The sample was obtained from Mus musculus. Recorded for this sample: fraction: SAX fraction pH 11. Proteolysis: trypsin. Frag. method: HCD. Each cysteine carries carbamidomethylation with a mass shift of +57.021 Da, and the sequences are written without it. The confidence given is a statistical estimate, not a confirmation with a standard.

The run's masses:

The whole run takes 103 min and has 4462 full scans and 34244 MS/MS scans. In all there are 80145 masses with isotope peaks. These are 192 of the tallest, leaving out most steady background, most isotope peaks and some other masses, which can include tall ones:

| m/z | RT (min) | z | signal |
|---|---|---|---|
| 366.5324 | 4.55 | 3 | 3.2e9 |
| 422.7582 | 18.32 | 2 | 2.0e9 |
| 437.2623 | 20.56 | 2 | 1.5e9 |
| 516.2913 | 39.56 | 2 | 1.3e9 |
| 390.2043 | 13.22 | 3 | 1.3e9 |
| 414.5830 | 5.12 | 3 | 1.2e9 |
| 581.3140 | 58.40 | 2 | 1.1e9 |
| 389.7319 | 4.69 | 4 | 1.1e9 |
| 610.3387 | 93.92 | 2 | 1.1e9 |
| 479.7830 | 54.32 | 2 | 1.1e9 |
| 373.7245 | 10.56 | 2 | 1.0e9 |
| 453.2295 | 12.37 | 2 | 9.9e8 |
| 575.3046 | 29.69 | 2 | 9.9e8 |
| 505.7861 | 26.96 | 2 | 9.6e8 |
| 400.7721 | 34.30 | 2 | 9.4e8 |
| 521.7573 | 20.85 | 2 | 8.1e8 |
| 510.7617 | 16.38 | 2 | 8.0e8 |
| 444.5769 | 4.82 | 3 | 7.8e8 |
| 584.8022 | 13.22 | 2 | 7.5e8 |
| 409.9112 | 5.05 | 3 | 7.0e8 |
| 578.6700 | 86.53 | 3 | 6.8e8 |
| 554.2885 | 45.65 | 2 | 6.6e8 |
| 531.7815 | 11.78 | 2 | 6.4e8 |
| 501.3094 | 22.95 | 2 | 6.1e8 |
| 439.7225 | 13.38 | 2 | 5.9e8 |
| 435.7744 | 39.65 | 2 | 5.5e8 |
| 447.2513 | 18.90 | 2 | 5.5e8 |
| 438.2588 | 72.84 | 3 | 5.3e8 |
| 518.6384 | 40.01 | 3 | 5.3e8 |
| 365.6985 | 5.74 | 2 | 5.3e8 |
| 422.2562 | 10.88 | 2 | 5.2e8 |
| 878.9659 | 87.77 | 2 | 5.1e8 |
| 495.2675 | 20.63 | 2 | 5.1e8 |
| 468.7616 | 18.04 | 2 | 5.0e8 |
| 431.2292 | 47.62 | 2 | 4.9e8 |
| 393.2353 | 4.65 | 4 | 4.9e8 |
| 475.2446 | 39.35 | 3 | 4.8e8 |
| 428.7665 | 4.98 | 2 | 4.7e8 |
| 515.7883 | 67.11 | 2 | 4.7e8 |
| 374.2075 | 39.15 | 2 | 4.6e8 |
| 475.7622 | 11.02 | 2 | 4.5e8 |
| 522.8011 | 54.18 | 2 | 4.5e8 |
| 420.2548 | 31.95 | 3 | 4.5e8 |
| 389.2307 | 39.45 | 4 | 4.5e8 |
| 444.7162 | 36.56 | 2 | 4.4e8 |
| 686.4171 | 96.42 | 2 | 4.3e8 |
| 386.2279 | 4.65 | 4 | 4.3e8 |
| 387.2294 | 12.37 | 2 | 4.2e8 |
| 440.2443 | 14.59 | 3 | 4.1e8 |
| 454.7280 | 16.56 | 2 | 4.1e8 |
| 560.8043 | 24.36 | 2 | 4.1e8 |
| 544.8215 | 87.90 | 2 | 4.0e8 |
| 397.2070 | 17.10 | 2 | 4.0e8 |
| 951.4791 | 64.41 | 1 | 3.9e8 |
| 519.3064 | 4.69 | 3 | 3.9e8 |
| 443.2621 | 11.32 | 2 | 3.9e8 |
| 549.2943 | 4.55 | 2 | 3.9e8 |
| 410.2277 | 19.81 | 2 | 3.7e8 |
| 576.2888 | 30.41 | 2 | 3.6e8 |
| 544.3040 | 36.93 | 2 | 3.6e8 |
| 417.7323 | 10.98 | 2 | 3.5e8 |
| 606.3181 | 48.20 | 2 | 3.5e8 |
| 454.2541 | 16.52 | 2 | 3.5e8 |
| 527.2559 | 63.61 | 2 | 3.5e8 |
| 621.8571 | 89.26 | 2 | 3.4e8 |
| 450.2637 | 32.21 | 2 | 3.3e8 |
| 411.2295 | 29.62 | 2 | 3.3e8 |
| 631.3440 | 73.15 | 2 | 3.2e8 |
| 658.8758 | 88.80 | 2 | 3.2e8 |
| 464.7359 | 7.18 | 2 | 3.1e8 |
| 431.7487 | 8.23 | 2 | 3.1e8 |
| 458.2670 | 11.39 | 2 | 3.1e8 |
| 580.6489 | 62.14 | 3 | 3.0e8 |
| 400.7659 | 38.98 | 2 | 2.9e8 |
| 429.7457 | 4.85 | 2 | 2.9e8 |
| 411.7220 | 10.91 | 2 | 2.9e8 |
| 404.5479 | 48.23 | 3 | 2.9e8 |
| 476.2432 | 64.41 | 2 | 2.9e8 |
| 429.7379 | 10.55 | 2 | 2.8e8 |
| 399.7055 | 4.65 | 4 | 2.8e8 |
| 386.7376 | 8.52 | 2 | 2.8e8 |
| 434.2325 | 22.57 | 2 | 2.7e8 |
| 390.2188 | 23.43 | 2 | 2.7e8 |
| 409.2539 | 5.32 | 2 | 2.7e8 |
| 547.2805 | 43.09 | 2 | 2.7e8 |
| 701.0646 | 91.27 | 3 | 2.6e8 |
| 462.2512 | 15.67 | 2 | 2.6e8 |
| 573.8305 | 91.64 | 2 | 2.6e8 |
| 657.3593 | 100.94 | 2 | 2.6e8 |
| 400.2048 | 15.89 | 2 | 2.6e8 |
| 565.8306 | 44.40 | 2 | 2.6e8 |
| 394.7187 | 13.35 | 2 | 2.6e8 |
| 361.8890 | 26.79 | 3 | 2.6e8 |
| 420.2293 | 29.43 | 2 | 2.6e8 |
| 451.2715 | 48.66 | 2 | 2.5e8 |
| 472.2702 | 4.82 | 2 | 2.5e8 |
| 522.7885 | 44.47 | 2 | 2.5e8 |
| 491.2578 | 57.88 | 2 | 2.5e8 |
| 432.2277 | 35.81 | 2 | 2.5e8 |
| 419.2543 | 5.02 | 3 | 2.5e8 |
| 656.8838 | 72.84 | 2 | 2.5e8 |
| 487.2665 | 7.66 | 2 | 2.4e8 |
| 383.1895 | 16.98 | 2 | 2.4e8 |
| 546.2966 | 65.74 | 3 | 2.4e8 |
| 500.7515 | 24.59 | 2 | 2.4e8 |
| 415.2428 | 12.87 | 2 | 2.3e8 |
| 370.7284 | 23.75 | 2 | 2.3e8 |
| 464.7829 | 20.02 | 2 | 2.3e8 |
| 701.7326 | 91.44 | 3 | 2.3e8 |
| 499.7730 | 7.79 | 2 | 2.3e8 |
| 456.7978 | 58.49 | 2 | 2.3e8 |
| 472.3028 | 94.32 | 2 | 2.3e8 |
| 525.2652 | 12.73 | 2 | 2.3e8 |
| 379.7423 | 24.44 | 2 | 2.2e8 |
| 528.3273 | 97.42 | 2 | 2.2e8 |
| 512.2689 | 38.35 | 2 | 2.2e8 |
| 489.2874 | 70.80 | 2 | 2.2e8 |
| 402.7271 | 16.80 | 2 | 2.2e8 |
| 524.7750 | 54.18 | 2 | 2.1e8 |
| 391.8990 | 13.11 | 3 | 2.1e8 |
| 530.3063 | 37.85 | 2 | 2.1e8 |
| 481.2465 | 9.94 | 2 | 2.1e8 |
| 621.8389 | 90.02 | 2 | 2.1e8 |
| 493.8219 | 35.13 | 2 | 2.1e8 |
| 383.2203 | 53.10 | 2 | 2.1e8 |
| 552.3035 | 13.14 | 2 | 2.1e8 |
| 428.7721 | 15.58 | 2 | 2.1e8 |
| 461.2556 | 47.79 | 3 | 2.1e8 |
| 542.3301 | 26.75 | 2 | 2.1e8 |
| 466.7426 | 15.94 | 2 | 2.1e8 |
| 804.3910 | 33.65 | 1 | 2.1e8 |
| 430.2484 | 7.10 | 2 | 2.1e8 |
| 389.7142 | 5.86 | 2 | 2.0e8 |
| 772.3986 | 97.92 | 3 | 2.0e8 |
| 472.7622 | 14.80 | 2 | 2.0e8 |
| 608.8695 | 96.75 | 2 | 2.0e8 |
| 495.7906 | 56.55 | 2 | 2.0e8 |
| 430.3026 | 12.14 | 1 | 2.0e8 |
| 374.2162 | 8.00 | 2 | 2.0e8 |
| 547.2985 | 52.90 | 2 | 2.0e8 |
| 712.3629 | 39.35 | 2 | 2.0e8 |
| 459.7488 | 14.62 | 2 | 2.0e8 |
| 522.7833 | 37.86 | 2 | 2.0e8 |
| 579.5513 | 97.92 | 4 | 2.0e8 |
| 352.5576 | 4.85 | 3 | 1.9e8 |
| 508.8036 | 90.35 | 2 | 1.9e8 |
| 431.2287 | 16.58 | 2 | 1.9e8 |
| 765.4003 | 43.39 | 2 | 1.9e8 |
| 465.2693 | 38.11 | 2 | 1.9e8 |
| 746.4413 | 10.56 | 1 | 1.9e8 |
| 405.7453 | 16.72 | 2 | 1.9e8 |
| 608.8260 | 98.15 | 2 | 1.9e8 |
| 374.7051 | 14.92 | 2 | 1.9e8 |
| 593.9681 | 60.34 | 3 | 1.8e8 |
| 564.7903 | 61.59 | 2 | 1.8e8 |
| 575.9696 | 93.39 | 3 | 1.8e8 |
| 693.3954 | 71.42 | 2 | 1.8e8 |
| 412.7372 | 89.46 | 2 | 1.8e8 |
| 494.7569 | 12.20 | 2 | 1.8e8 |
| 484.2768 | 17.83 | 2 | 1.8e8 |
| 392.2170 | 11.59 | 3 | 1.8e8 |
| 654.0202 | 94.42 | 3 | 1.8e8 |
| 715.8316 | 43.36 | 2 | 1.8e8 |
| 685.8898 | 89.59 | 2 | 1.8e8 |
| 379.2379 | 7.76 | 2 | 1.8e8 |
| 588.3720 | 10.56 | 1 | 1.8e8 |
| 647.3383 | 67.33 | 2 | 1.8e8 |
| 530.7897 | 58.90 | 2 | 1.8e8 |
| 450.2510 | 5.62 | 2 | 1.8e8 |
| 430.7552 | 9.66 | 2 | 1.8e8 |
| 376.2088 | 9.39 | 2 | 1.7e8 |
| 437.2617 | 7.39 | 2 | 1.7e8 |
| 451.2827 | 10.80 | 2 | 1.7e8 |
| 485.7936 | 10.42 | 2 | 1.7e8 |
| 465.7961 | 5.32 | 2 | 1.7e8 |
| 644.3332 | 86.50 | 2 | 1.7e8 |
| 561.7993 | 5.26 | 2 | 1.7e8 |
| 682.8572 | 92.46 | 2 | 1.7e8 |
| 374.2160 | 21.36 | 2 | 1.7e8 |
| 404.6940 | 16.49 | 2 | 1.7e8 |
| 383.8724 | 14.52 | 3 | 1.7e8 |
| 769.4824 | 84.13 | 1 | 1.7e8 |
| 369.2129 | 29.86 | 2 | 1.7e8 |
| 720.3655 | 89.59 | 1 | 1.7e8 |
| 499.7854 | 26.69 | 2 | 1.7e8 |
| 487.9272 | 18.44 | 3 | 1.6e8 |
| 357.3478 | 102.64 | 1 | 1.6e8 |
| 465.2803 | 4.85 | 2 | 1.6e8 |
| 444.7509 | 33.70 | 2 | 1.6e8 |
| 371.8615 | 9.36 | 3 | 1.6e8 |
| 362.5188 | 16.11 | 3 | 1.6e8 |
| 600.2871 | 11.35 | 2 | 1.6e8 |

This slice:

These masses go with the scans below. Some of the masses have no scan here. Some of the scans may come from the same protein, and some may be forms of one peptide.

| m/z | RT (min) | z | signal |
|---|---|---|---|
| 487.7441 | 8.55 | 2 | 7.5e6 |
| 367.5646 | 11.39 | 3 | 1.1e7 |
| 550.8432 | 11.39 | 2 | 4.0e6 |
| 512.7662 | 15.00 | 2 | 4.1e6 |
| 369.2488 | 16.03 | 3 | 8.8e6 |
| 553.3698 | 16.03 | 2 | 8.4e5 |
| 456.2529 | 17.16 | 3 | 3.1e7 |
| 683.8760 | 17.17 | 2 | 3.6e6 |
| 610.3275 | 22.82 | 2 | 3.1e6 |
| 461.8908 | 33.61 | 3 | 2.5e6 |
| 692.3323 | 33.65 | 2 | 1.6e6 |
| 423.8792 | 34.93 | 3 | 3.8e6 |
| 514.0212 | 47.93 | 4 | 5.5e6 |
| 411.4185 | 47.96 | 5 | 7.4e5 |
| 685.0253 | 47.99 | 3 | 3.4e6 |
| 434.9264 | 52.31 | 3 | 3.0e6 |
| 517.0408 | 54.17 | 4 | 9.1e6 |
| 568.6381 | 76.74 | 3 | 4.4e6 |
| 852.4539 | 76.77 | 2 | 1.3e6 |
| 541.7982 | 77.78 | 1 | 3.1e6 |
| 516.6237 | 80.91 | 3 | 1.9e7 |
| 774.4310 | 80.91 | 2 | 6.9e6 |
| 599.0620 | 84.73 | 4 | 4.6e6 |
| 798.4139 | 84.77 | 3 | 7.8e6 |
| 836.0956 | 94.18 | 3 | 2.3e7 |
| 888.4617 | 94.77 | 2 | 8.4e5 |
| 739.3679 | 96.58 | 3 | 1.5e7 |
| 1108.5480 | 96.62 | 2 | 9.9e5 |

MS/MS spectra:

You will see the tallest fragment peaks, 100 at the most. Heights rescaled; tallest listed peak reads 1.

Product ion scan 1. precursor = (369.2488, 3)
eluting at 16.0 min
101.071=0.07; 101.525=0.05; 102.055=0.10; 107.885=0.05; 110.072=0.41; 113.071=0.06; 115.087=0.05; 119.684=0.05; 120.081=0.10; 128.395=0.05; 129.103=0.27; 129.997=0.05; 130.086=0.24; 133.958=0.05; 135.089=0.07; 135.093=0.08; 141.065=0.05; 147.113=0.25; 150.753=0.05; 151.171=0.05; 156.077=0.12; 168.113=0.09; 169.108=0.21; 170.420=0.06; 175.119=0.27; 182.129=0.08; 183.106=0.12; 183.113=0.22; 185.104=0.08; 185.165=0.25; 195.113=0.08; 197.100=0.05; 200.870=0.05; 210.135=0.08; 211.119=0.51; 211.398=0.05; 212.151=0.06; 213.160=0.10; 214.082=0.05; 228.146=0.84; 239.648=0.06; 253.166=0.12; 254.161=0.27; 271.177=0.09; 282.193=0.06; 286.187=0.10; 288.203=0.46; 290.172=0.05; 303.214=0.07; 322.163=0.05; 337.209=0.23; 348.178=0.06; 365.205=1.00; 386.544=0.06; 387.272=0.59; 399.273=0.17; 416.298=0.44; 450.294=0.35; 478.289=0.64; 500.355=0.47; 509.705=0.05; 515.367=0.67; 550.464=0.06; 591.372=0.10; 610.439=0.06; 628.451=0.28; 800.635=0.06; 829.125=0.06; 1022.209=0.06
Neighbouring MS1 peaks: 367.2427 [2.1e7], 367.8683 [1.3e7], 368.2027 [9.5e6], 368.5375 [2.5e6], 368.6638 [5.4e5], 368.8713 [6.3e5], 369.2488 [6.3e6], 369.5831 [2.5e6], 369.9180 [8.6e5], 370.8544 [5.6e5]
Leading candidate: ARHLLVLRK
ID confidence: almost certain, 99%
Ion assignments: y1 (147.113), y2 (303.214), y3 (416.298), y4 (515.367), y5 (628.451), b2 (228.146), b3 (365.205), b3^2 (183.106), b4 (478.289), b4^2 (239.648), b5 (591.372), y1-H2O (129.103), y1-NH3 (130.086), y2-NH3 (286.187), y3-NH3 (399.273), b2-H2O (210.135), b2-NH3 (211.119), b3-NH3 (348.178), a3 (337.209), a4 (450.294), LV-CO internal (185.165), LV internal (213.160), H immonium (110.072)

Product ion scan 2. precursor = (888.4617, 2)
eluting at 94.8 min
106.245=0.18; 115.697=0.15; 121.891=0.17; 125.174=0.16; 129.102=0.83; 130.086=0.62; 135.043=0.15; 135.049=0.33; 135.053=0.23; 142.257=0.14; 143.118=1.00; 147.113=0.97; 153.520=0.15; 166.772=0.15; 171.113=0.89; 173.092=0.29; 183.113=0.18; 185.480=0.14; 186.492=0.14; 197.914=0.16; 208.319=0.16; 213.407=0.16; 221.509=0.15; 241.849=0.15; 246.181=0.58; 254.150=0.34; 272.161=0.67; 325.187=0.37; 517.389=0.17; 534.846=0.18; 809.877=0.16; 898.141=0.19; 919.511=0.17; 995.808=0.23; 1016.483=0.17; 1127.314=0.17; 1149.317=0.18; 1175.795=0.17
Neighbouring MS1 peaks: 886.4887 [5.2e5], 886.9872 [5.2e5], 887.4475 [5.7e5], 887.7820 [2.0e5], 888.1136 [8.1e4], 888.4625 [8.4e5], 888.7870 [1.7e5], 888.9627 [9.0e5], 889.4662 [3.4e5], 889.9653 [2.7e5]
Leading candidate: AVTAADMEARLACGLVK
ID confidence: highly likely, 90%
Ion assignments: y1 (147.113), y2 (246.181), b2 (171.113), b3 (272.161), b10 (1016.483), y1-H2O (129.102), y1-NH3 (130.086), b3-H2O (254.150), b4-H2O (325.187), a2 (143.118), TA internal (173.092)

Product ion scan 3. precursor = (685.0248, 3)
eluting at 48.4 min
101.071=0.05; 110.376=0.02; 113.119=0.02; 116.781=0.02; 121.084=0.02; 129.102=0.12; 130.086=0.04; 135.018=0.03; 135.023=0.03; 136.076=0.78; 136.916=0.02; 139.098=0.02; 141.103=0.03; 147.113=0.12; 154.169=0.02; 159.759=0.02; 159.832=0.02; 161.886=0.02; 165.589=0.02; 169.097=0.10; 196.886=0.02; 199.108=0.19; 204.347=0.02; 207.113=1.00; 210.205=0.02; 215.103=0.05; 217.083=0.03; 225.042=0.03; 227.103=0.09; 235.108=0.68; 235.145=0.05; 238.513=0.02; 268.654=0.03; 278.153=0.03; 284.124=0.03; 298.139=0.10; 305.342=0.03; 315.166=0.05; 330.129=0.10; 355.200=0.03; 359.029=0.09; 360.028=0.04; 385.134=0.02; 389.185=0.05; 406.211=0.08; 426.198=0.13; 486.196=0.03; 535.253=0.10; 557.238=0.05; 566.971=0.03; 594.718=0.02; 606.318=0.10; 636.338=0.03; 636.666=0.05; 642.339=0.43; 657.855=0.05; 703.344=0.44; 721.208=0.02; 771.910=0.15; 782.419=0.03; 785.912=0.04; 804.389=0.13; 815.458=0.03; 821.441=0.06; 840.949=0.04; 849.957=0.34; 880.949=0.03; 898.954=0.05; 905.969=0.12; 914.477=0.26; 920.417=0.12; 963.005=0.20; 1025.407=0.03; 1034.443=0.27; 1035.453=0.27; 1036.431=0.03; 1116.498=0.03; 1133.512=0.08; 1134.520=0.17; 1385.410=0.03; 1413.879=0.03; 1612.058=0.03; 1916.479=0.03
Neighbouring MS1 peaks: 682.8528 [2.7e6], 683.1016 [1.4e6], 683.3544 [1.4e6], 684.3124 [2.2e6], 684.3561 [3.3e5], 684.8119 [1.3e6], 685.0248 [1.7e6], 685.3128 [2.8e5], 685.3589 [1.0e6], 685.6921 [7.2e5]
Leading candidate: GAPEGVIDRCTHIRVGSTK
ID confidence: highly likely, 90%
Ion assignments: y1 (147.113), y11^2 (657.855), y13^2 (771.910), y14^2 (821.441), y15^2 (849.957), y16^2 (914.477), y17^2 (963.005), y17^3 (642.339), y1-H2O (129.102), y1-NH3 (130.086), y15-H2O^2 (840.949), y16-NH3^2 (905.969), b7-H2O (606.318), a2 (101.071)

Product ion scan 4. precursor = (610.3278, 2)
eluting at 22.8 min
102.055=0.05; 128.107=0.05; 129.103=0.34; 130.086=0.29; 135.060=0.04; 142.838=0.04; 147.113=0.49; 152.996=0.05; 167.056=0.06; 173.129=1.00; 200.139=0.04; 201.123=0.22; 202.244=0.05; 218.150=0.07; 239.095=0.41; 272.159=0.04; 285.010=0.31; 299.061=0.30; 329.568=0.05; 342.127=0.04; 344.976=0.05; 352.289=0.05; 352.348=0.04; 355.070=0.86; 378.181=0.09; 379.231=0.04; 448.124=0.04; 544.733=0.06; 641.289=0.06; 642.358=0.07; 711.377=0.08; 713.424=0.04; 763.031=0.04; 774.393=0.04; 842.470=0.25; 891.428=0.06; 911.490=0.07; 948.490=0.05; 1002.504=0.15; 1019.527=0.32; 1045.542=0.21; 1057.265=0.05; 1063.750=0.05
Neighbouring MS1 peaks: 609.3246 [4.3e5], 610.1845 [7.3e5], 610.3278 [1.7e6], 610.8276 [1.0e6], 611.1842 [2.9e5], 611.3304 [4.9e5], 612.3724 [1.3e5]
Leading candidate: TVAARTLECAK
ID confidence: almost certain, 99%
Ion assignments: y1 (147.113), y2 (218.150), y3 (378.181), y8 (948.490), y9 (1019.527), b2 (201.123), b3 (272.159), b7 (713.424), b8 (842.470), b9 (1002.504), y1-H2O (129.103), y1-NH3 (130.086), y2-H2O (200.139), a2 (173.129), E immonium (102.055)

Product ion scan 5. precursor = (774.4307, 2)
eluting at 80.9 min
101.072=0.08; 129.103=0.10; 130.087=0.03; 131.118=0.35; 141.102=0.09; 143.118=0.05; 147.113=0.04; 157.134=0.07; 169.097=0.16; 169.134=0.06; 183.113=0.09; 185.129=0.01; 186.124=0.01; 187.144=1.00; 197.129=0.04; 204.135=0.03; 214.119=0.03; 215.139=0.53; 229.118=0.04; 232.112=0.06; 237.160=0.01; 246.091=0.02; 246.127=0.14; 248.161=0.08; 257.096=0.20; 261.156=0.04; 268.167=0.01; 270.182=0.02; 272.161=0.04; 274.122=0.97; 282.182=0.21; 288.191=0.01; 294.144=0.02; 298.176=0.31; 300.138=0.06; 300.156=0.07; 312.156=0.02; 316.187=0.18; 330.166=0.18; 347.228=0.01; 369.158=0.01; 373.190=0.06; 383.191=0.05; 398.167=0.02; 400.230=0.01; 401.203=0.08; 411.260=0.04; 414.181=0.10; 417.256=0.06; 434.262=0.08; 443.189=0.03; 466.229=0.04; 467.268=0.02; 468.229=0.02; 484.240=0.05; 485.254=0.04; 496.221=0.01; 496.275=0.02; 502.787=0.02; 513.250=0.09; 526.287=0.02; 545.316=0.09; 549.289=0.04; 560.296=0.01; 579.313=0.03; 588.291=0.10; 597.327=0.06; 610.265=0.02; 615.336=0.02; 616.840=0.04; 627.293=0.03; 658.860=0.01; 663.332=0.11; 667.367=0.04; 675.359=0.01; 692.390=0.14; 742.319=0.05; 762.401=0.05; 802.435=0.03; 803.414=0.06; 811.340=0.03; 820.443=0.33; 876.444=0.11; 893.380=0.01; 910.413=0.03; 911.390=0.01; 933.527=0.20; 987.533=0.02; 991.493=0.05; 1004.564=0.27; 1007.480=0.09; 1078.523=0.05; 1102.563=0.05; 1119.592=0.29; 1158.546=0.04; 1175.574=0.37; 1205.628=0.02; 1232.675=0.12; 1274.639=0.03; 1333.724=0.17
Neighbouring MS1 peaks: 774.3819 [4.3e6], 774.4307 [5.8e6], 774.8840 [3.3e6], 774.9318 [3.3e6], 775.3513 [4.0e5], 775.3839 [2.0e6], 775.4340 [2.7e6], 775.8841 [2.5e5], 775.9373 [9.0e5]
Leading candidate: TLTIDAIQFQRGGK
ID confidence: almost certain, 99%
Ion assignments: y1 (147.113), y2 (204.135), y3 (261.156), y4 (417.256), y5 (545.316), y6 (692.390), y7 (820.443), y8 (933.527), y8^2 (467.268), y9 (1004.564), y9^2 (502.787), y10 (1119.592), y10^2 (560.296), y11 (1232.675), y11^2 (616.840), y12 (1333.724), y12^2 (667.367), b2 (215.139), b3 (316.187), b6 (615.336), y1-H2O (129.103), y1-NH3 (130.087), y2-H2O (186.124), y4-NH3 (400.230), y6-NH3 (675.359), y7-NH3 (803.414), y9-NH3 (987.533), y10-NH3 (1102.563), b2-H2O (197.129), b3-H2O (298.176), b4-H2O (411.260), b5-H2O (526.287), b6-H2O (597.327), a2 (187.144), a3 (288.191), AI-CO internal (157.134), AI internal (185.129), ID internal (229.118), IDA internal (300.156), TID-H2O internal (312.156), TID internal (330.166), TIDA internal (401.203), Q immonium (101.072)
Likely co-fragmented peptide: LCVPAMNVNDSVTK/2 at m/z 774.38, with y2 (248.161), b2 (274.122), y3 (347.228), b3 (373.190), y4 (434.262), y5 (549.289), y6 (663.332), y7 (762.401), y8 (876.444), y9 (1007.480), y10 (1078.523), y11 (1175.574), y12 (1274.639)

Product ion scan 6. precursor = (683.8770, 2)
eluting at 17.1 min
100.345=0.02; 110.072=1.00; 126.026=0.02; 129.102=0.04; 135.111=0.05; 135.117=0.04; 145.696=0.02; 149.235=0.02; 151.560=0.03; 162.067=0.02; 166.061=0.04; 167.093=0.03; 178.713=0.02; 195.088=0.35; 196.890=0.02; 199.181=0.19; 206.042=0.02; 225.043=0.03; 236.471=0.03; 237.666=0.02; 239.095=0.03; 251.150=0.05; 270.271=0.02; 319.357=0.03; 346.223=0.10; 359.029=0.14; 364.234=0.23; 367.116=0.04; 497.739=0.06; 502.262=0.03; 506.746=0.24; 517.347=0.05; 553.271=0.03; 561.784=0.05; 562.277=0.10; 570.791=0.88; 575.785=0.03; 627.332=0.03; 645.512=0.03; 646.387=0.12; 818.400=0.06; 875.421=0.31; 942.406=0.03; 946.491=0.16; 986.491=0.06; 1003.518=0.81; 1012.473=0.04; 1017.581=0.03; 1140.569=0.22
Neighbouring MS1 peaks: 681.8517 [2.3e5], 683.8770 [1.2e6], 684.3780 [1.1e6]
Leading candidate: LIHGGNEETLRK
ID confidence: almost certain, 99%
Ion assignments: y4 (517.347), y5 (646.387), y8 (946.491), y9 (1003.518), y9^2 (502.262), y10 (1140.569), y10^2 (570.791), y11^2 (627.332), b3 (364.234), y1-H2O (129.102), y9-NH3 (986.491), y10-H2O^2 (561.784), y10-NH3^2 (562.277), b3-H2O (346.223), a2 (199.181), HG-CO internal (167.093), HG internal (195.088), IH internal (251.150), H immonium (110.072)

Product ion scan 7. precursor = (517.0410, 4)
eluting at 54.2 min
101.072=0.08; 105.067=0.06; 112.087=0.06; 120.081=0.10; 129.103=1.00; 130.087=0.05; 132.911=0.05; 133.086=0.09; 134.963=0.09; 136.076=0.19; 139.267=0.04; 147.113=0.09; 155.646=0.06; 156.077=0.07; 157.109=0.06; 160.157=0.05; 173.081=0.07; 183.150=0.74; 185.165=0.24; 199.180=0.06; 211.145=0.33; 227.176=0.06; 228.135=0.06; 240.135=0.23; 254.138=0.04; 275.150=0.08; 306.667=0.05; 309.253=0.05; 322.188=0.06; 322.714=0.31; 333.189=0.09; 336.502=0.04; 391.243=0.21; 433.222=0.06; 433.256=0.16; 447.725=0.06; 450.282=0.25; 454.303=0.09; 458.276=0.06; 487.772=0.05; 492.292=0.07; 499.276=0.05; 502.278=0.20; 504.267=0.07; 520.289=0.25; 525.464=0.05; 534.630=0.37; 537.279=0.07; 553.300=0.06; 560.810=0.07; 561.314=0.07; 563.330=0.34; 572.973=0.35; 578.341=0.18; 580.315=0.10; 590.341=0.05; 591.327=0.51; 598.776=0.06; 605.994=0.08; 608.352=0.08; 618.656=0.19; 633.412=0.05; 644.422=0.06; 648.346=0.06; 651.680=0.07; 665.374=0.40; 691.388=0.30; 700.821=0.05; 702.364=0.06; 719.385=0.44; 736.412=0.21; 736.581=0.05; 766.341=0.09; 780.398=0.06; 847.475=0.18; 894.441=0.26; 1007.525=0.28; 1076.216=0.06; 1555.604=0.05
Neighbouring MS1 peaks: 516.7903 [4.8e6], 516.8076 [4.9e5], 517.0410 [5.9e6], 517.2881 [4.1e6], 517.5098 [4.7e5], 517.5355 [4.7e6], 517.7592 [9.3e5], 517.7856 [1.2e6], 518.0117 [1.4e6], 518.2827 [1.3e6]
Leading candidate: RYLSAQKPLLNDSQFRK picked at isotope +1
ID confidence: almost certain, 99%
Ion assignments: y1 (147.113), y3 (450.282), y4 (578.341), y5 (665.374), y5^2 (333.189), y6 (780.398), y7 (894.441), y7^2 (447.725), y8 (1007.525), y8^2 (504.267), y9^2 (560.810), b3 (433.256), b4 (520.289), b5 (591.327), b6 (719.385), b7 (847.475), y1-H2O (129.103), y1-NH3 (130.087), y4-NH3 (561.314), y5-NH3 (648.346), b4-H2O (502.278), b6-NH3 (702.364), b12-H2O^2 (691.388), a4 (492.292), a5 (563.330), PLLND internal (553.300), Q immonium (101.072), R-NH3 immonium (112.087), F immonium (120.081), Y immonium (136.076)

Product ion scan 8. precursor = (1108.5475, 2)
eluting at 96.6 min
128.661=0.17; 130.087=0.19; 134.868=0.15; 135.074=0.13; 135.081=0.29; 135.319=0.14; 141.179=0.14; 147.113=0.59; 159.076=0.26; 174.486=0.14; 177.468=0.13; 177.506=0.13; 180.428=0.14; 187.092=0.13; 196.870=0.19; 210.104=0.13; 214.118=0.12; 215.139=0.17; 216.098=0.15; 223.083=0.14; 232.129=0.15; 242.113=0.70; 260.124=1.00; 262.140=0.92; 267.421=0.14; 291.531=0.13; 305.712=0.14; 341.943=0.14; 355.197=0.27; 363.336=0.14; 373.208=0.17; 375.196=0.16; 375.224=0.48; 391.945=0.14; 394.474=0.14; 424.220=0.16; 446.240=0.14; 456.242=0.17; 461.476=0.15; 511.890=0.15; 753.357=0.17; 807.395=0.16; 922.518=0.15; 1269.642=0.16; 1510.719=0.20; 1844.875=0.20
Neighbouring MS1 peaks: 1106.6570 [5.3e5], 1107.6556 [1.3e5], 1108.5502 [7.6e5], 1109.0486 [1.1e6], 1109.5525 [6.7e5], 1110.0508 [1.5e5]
Leading candidate: TGTLTTNQMSVCRMFILDK
ID confidence: highly likely, 90%
Ion assignments: y1 (147.113), y2 (262.140), y3 (375.224), y7 (922.518), b2 (159.076), b3 (260.124), b4 (373.208), y1-NH3 (130.087), y12-NH3 (1510.719), b3-H2O (242.113), b4-H2O (355.197), b5-H2O (456.242), a3 (232.129), TL internal (215.139), TN internal (216.098)

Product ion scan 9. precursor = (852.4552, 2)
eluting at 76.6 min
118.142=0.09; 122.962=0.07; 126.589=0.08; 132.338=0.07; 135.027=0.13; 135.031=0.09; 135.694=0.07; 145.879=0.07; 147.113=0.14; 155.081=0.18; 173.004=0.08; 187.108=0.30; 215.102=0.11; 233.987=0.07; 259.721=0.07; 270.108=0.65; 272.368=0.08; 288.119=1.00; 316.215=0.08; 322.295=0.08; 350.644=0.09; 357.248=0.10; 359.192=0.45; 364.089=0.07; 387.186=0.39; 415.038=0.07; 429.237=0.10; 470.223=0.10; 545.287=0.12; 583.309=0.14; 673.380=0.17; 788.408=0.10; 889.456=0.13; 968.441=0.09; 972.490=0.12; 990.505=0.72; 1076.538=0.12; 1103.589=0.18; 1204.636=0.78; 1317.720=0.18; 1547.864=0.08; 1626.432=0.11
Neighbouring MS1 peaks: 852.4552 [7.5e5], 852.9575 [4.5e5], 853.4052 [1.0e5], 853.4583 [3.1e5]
Leading candidate: ATDVLTITTDRCPLK
ID confidence: almost certain, 99%
Ion assignments: y1 (147.113), y3 (357.248), y5 (673.380), y6 (788.408), y7 (889.456), y8 (990.505), y9 (1103.589), y10 (1204.636), y11 (1317.720), b3 (288.119), b4 (387.186), y8-H2O (972.490), b2-H2O (155.081), b3-H2O (270.108), b6-H2O (583.309), a4 (359.192), DV-CO internal (187.108), DV internal (215.102), TDVL internal (429.237)

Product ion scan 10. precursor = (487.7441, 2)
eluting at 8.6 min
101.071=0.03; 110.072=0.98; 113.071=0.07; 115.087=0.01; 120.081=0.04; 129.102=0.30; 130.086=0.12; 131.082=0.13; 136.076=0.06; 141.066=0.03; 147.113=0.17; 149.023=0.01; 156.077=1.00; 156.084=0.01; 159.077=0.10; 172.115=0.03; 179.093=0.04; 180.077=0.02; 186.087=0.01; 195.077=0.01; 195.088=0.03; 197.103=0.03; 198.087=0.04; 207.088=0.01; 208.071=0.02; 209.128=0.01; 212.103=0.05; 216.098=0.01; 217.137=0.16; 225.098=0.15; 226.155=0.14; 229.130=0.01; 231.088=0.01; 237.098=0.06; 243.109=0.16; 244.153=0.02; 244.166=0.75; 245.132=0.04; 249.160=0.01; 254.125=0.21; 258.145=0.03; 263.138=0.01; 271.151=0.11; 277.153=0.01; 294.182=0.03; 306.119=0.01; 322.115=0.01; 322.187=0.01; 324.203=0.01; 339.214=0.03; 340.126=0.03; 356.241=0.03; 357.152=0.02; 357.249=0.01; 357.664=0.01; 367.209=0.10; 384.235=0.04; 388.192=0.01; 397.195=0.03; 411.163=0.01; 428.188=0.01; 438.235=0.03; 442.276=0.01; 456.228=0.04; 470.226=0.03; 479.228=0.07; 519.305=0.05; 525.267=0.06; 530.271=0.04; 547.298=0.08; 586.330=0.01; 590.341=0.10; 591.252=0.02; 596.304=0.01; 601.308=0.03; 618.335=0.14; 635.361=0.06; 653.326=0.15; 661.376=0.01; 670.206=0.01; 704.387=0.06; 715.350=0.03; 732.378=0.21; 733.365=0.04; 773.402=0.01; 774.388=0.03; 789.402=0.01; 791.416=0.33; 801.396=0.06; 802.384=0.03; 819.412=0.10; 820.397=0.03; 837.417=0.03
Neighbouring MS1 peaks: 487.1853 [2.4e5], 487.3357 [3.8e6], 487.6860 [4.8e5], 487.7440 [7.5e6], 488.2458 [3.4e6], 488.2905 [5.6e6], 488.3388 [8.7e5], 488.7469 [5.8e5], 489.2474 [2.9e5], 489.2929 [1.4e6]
Leading candidate: NRLYANSH
ID confidence: almost certain, 99%
Ion assignments: y1 (156.077), y2 (243.109), y3 (357.152), y4 (428.188), y5 (591.252), b2 (271.151), b3 (384.235), b4 (547.298), b5 (618.335), b6 (732.378), b7 (819.412), y2-H2O (225.098), y3-NH3 (340.126), y4-NH3 (411.163), b2-NH3 (254.125), b3-NH3 (367.209), b4-NH3 (530.271), b5-NH3 (601.308), b6-NH3 (715.350), b7-H2O (801.396), b7-NH3 (802.384), a3 (356.241), a4 (519.305), a5 (590.341), a6 (704.387), a7 (791.416), parent-NH3^2 (479.228), AN internal (186.087), LY-CO internal (249.160), LY internal (277.153), H immonium (110.072), Y immonium (136.076)

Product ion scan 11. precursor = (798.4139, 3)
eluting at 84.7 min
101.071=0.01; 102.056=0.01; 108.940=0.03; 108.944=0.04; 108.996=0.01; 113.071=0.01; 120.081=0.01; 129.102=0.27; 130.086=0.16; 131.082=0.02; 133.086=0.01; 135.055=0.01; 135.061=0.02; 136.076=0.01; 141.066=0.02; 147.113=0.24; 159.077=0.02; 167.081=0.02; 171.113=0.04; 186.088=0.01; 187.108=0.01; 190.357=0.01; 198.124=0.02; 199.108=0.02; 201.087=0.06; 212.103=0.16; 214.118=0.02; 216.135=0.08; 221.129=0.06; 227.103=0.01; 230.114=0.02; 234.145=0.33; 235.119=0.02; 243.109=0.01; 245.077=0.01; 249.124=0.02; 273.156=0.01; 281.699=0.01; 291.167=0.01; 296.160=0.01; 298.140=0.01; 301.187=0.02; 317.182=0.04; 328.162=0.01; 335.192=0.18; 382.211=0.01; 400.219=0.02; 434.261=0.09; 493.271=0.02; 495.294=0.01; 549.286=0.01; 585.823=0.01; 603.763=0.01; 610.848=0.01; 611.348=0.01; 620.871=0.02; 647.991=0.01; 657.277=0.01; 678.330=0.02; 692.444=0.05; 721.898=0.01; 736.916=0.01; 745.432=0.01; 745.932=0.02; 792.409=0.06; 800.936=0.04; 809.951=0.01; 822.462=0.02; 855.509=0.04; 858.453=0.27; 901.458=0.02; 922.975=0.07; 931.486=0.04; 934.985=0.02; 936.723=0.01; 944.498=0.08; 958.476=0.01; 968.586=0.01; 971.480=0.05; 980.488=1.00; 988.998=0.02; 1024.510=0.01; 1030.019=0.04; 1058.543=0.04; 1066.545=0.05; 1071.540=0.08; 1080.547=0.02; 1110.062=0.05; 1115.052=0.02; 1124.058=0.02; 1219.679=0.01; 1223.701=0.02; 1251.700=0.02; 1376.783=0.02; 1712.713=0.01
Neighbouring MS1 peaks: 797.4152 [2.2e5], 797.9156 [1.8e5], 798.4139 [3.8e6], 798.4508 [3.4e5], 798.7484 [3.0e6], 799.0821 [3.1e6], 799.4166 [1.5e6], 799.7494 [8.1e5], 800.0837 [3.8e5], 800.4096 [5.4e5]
Leading candidate: GTAVAICRRIGIFGQDEDVTSK
ID confidence: almost certain, 99%
Ion assignments: y1 (147.113), y2 (234.145), y3 (335.192), y4 (434.261), y5 (549.286), y6 (678.330), b2 (159.077), b3 (230.114), b5 (400.219), b9^2 (493.271), b14^2 (736.916), b15^2 (800.936), b16^2 (858.453), b17^2 (922.975), b18^2 (980.488), b19^2 (1030.019), b20^2 (1080.547), b21^2 (1124.058), y1-H2O (129.102), y1-NH3 (130.086), y2-H2O (216.135), y3-H2O (317.182), y17-NH3^2 (988.998), y18-NH3^2 (1024.510), b2-H2O (141.066), b3-H2O (212.103), b5-H2O (382.211), b6-H2O (495.294), b12-NH3 (1251.700), b18-H2O^2 (971.480), b20-H2O^2 (1071.540), b21-H2O^2 (1115.052), a2 (131.082), parent-H2O^3 (792.409), AV internal (171.113), GQ internal (186.088), DE internal (245.077), Q immonium (101.071), E immonium (102.056), F immonium (120.081)

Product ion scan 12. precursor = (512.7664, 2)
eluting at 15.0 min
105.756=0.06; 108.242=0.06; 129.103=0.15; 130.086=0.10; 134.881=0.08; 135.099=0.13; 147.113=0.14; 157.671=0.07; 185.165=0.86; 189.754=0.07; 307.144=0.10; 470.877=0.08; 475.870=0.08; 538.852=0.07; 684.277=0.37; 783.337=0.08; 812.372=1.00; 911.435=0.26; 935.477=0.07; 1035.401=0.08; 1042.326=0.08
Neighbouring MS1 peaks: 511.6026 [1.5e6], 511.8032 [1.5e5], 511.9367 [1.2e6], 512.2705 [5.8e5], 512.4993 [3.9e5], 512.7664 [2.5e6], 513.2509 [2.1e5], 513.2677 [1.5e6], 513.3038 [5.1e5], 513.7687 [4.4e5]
Leading candidate: LVGERYCK
ID confidence: almost certain, 98%
Ion assignments: y1 (147.113), y2 (307.144), y6 (812.372), y7 (911.435), y1-H2O (129.103), y1-NH3 (130.086), a2 (185.165)

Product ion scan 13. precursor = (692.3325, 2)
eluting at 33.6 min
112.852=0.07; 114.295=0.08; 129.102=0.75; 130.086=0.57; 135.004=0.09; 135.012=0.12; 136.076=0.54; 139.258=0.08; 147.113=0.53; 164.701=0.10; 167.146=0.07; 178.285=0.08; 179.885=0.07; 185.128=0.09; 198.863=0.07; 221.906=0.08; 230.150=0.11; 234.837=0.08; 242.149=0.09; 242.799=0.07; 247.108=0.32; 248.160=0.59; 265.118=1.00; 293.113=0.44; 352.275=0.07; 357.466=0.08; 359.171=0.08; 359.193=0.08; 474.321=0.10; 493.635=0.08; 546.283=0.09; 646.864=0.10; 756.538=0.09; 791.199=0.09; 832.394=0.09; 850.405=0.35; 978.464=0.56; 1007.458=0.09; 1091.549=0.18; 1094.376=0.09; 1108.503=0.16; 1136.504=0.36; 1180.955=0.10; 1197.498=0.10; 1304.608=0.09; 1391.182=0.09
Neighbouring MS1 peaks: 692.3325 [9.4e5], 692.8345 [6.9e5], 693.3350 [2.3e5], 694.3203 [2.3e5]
Leading candidate: EYLQGRMEETK
ID confidence: almost certain, 99%
Ion assignments: y1 (147.113), y2 (248.160), y7 (850.405), y8 (978.464), y9 (1091.549), y9^2 (546.283), b2 (293.113), b8 (1007.458), b9 (1136.504), y1-H2O (129.102), y1-NH3 (130.086), y2-H2O (230.150), y3-H2O (359.193), y7-H2O (832.394), a2 (265.118), a9 (1108.503), LQ internal (242.149), Y immonium (136.076)

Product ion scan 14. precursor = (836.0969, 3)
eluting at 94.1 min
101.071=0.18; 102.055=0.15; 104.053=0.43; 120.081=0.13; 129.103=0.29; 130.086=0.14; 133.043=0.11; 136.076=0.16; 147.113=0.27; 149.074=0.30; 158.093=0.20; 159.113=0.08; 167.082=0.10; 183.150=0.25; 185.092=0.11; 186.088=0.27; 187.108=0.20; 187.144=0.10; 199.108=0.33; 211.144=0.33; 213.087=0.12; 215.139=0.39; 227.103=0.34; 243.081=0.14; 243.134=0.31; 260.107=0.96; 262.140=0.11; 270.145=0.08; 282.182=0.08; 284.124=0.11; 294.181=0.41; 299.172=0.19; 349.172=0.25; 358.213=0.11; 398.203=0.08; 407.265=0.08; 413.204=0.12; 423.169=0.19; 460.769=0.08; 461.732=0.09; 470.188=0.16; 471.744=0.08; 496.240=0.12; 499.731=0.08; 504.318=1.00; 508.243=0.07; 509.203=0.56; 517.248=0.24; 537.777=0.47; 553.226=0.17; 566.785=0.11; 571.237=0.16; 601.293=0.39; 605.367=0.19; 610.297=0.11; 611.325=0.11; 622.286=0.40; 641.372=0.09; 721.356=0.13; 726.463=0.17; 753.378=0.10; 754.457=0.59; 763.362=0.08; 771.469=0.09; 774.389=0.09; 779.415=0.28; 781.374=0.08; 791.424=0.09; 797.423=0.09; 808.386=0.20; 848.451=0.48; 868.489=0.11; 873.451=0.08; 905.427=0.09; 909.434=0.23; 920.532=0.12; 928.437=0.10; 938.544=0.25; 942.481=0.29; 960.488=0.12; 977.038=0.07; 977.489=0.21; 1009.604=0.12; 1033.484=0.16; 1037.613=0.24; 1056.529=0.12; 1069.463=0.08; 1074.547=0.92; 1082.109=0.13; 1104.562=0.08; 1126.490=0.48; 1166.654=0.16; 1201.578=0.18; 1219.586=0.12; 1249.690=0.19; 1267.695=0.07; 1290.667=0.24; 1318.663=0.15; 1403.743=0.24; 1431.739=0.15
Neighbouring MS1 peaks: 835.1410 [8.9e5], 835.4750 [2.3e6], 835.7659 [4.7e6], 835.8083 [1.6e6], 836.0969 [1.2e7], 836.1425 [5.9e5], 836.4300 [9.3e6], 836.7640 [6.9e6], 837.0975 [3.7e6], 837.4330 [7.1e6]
Leading candidate: NAIVRSLPSVETLGCTSVICSDK
ID confidence: almost certain, 99%
Ion assignments: y1 (147.113), y2 (262.140), y3 (349.172), y4 (509.203), y5 (622.286), y6 (721.356), y7 (808.386), y8 (909.434), y9 (1069.463), y10 (1126.490), y20^2 (1104.562), b2 (186.088), b3 (299.172), b6 (641.372), b7 (754.457), b9 (938.544), b10 (1037.613), b11 (1166.654), b12 (1267.695), y1-H2O (129.103), y1-NH3 (130.086), b9-H2O (920.532), b9-H2O^2 (460.769), b12-H2O (1249.690), a2 (158.093), a7 (726.463), PSVE internal (413.204), E immonium (102.055), C(cam) immonium (133.043)

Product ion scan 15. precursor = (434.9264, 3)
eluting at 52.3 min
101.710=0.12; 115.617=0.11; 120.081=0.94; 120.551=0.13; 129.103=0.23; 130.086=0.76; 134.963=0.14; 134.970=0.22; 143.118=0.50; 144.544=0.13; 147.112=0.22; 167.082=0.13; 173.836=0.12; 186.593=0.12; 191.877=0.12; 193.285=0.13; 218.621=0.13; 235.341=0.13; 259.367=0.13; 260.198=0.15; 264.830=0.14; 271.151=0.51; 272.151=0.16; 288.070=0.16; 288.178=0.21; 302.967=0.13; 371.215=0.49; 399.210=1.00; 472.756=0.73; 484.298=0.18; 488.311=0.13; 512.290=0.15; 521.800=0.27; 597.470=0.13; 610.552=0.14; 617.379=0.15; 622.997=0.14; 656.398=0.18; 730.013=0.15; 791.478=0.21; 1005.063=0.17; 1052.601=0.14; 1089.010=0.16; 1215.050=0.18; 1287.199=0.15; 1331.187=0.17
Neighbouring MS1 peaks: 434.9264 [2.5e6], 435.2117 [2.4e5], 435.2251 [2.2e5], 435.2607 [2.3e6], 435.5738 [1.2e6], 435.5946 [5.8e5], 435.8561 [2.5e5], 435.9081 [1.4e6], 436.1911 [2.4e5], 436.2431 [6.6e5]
Leading candidate: RNQLFERVLK
ID confidence: almost certain, 99%
Ion assignments: y1 (147.112), y2 (260.198), y6 (791.478), b2 (271.151), b3 (399.210), b4 (512.290), b7^2 (472.756), y1-H2O (129.103), y1-NH3 (130.086), a3 (371.215), a4 (484.298), F immonium (120.081)

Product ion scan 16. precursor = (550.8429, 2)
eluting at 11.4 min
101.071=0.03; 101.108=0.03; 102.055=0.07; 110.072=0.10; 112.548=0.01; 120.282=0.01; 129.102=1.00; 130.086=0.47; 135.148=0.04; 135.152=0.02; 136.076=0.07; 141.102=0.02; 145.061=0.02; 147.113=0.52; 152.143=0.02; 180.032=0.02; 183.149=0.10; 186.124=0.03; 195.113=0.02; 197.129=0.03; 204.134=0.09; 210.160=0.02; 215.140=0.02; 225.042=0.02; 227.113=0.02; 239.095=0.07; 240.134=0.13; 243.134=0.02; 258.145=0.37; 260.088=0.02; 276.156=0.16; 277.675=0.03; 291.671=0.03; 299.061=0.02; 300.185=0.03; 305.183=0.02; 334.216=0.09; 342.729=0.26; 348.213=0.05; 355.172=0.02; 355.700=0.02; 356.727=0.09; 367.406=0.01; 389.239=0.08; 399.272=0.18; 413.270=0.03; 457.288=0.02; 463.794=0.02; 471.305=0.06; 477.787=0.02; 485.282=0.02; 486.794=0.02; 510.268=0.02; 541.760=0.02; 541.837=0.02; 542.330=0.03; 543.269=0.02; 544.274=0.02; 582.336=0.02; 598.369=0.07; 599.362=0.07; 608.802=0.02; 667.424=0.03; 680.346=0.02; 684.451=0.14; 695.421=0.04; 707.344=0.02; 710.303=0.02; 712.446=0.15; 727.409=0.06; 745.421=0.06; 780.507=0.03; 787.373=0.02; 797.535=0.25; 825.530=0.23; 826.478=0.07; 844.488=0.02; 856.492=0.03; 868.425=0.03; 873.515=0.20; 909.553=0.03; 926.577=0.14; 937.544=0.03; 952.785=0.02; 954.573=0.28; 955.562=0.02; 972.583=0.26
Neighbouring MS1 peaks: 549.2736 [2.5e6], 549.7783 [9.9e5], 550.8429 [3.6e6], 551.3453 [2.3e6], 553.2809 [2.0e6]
Leading candidate: KVSRQILEK
ID confidence: almost certain, 99%
Ion assignments: y1 (147.113), y2 (276.156), y3 (389.239), y7 (873.515), y8 (972.583), y8^2 (486.794), b4 (471.305), b5 (599.362), b5^2 (300.185), b6 (712.446), b6^2 (356.727), b7 (825.530), b7^2 (413.270), b8 (954.573), b8^2 (477.787), y1-H2O (129.102), y1-NH3 (130.086), y2-H2O (258.145), y7-NH3 (856.492), y8-NH3 (955.562), b2-H2O (210.160), b5-NH3 (582.336), b5-NH3^2 (291.671), b6-NH3 (695.421), b6-NH3^2 (348.213), b8-NH3 (937.544), a1 (101.108), a6 (684.451), a7 (797.535), a8 (926.577), parent-H2O^2 (541.837), parent-NH3^2 (542.330), LE-CO internal (215.140), LE internal (243.134), SRQI internal (485.282), Q immonium (101.071), E immonium (102.055)

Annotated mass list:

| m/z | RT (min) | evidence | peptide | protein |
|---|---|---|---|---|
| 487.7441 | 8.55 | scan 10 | NRLYANSH | Eef1e1 |
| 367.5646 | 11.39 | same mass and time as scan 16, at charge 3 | KVSRQILEK | Acad9 |
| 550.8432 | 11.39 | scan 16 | KVSRQILEK | Acad9 |
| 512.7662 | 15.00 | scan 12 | LVGERYCK | Mrps35 |
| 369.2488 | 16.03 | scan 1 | ARHLLVLRK | Cpt2 |
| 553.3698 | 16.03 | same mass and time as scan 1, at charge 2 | ARHLLVLRK | Cpt2 |
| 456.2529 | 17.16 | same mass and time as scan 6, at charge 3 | LIHGGNEETLRK | Cpt2 |
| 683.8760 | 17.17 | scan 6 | LIHGGNEETLRK | Cpt2 |
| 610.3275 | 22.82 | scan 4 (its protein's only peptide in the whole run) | TVAARTLECAK | Sdsl (rests on one peptide) |
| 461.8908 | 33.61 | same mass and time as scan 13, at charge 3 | EYLQGRMEETK | Fam210a |
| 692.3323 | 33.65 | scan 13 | EYLQGRMEETK | Fam210a |
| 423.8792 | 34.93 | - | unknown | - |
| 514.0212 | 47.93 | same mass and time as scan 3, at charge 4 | GAPEGVIDRCTHIRVGSTK | Atp2a2 |
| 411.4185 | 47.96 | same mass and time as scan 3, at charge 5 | GAPEGVIDRCTHIRVGSTK | Atp2a2 |
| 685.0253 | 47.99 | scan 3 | GAPEGVIDRCTHIRVGSTK | Atp2a2 |
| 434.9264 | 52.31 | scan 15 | RNQLFERVLK | Capn5 |
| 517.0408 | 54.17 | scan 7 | RYLSAQKPLLNDSQFRK picked at isotope +1 | Cpt2 |
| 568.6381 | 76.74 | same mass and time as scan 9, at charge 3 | ATDVLTITTDRCPLK | Mrps35 |
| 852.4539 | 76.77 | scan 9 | ATDVLTITTDRCPLK | Mrps35 |
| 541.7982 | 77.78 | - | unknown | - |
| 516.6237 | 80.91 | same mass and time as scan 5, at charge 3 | TLTIDAIQFQRGGK | Cpt2 |
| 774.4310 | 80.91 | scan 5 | TLTIDAIQFQRGGK | Cpt2 |
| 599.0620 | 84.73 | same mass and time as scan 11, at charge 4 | GTAVAICRRIGIFGQDEDVTSK | Atp2a2 |
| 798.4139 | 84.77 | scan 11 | GTAVAICRRIGIFGQDEDVTSK | Atp2a2 |
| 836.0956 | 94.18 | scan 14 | NAIVRSLPSVETLGCTSVICSDK | Atp2a2 (or a close relative) |
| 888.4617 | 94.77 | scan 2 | AVTAADMEARLACGLVK | Capn5 |
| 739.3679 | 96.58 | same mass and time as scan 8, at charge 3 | TGTLTTNQMSVCRMFILDK | Atp2a2 |
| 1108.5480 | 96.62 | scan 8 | TGTLTTNQMSVCRMFILDK | Atp2a2 |

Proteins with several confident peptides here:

- Scans 1, 5, 6 and 7: 4 peptides of Carnitine O-palmitoyltransferase 2, mitochondrial (Cpt2, P52825). These scans cover residues 63-79, 240-248, 306-317 and 440-453 of its 658 residues.
- Scans 2 and 15: 2 peptides of Calpain-5 (Capn5, O08688). These scans cover residues 211-220 and 234-250 of its 640 residues.
- Scans 3, 8, 11 and 14: 4 peptides of Sarcoplasmic/endoplasmic reticulum calcium ATPase 2 (Atp2a2, O55143). These scans cover residues 330-371, 515-533 and 629-650 of its 1044 residues. 1 of the peptides could also come from a close relative.
- Scans 9 and 12: 2 peptides of Small ribosomal subunit protein mS35 (Mrps35, Q8BJZ4). These scans cover residues 190-212 of its 320 residues.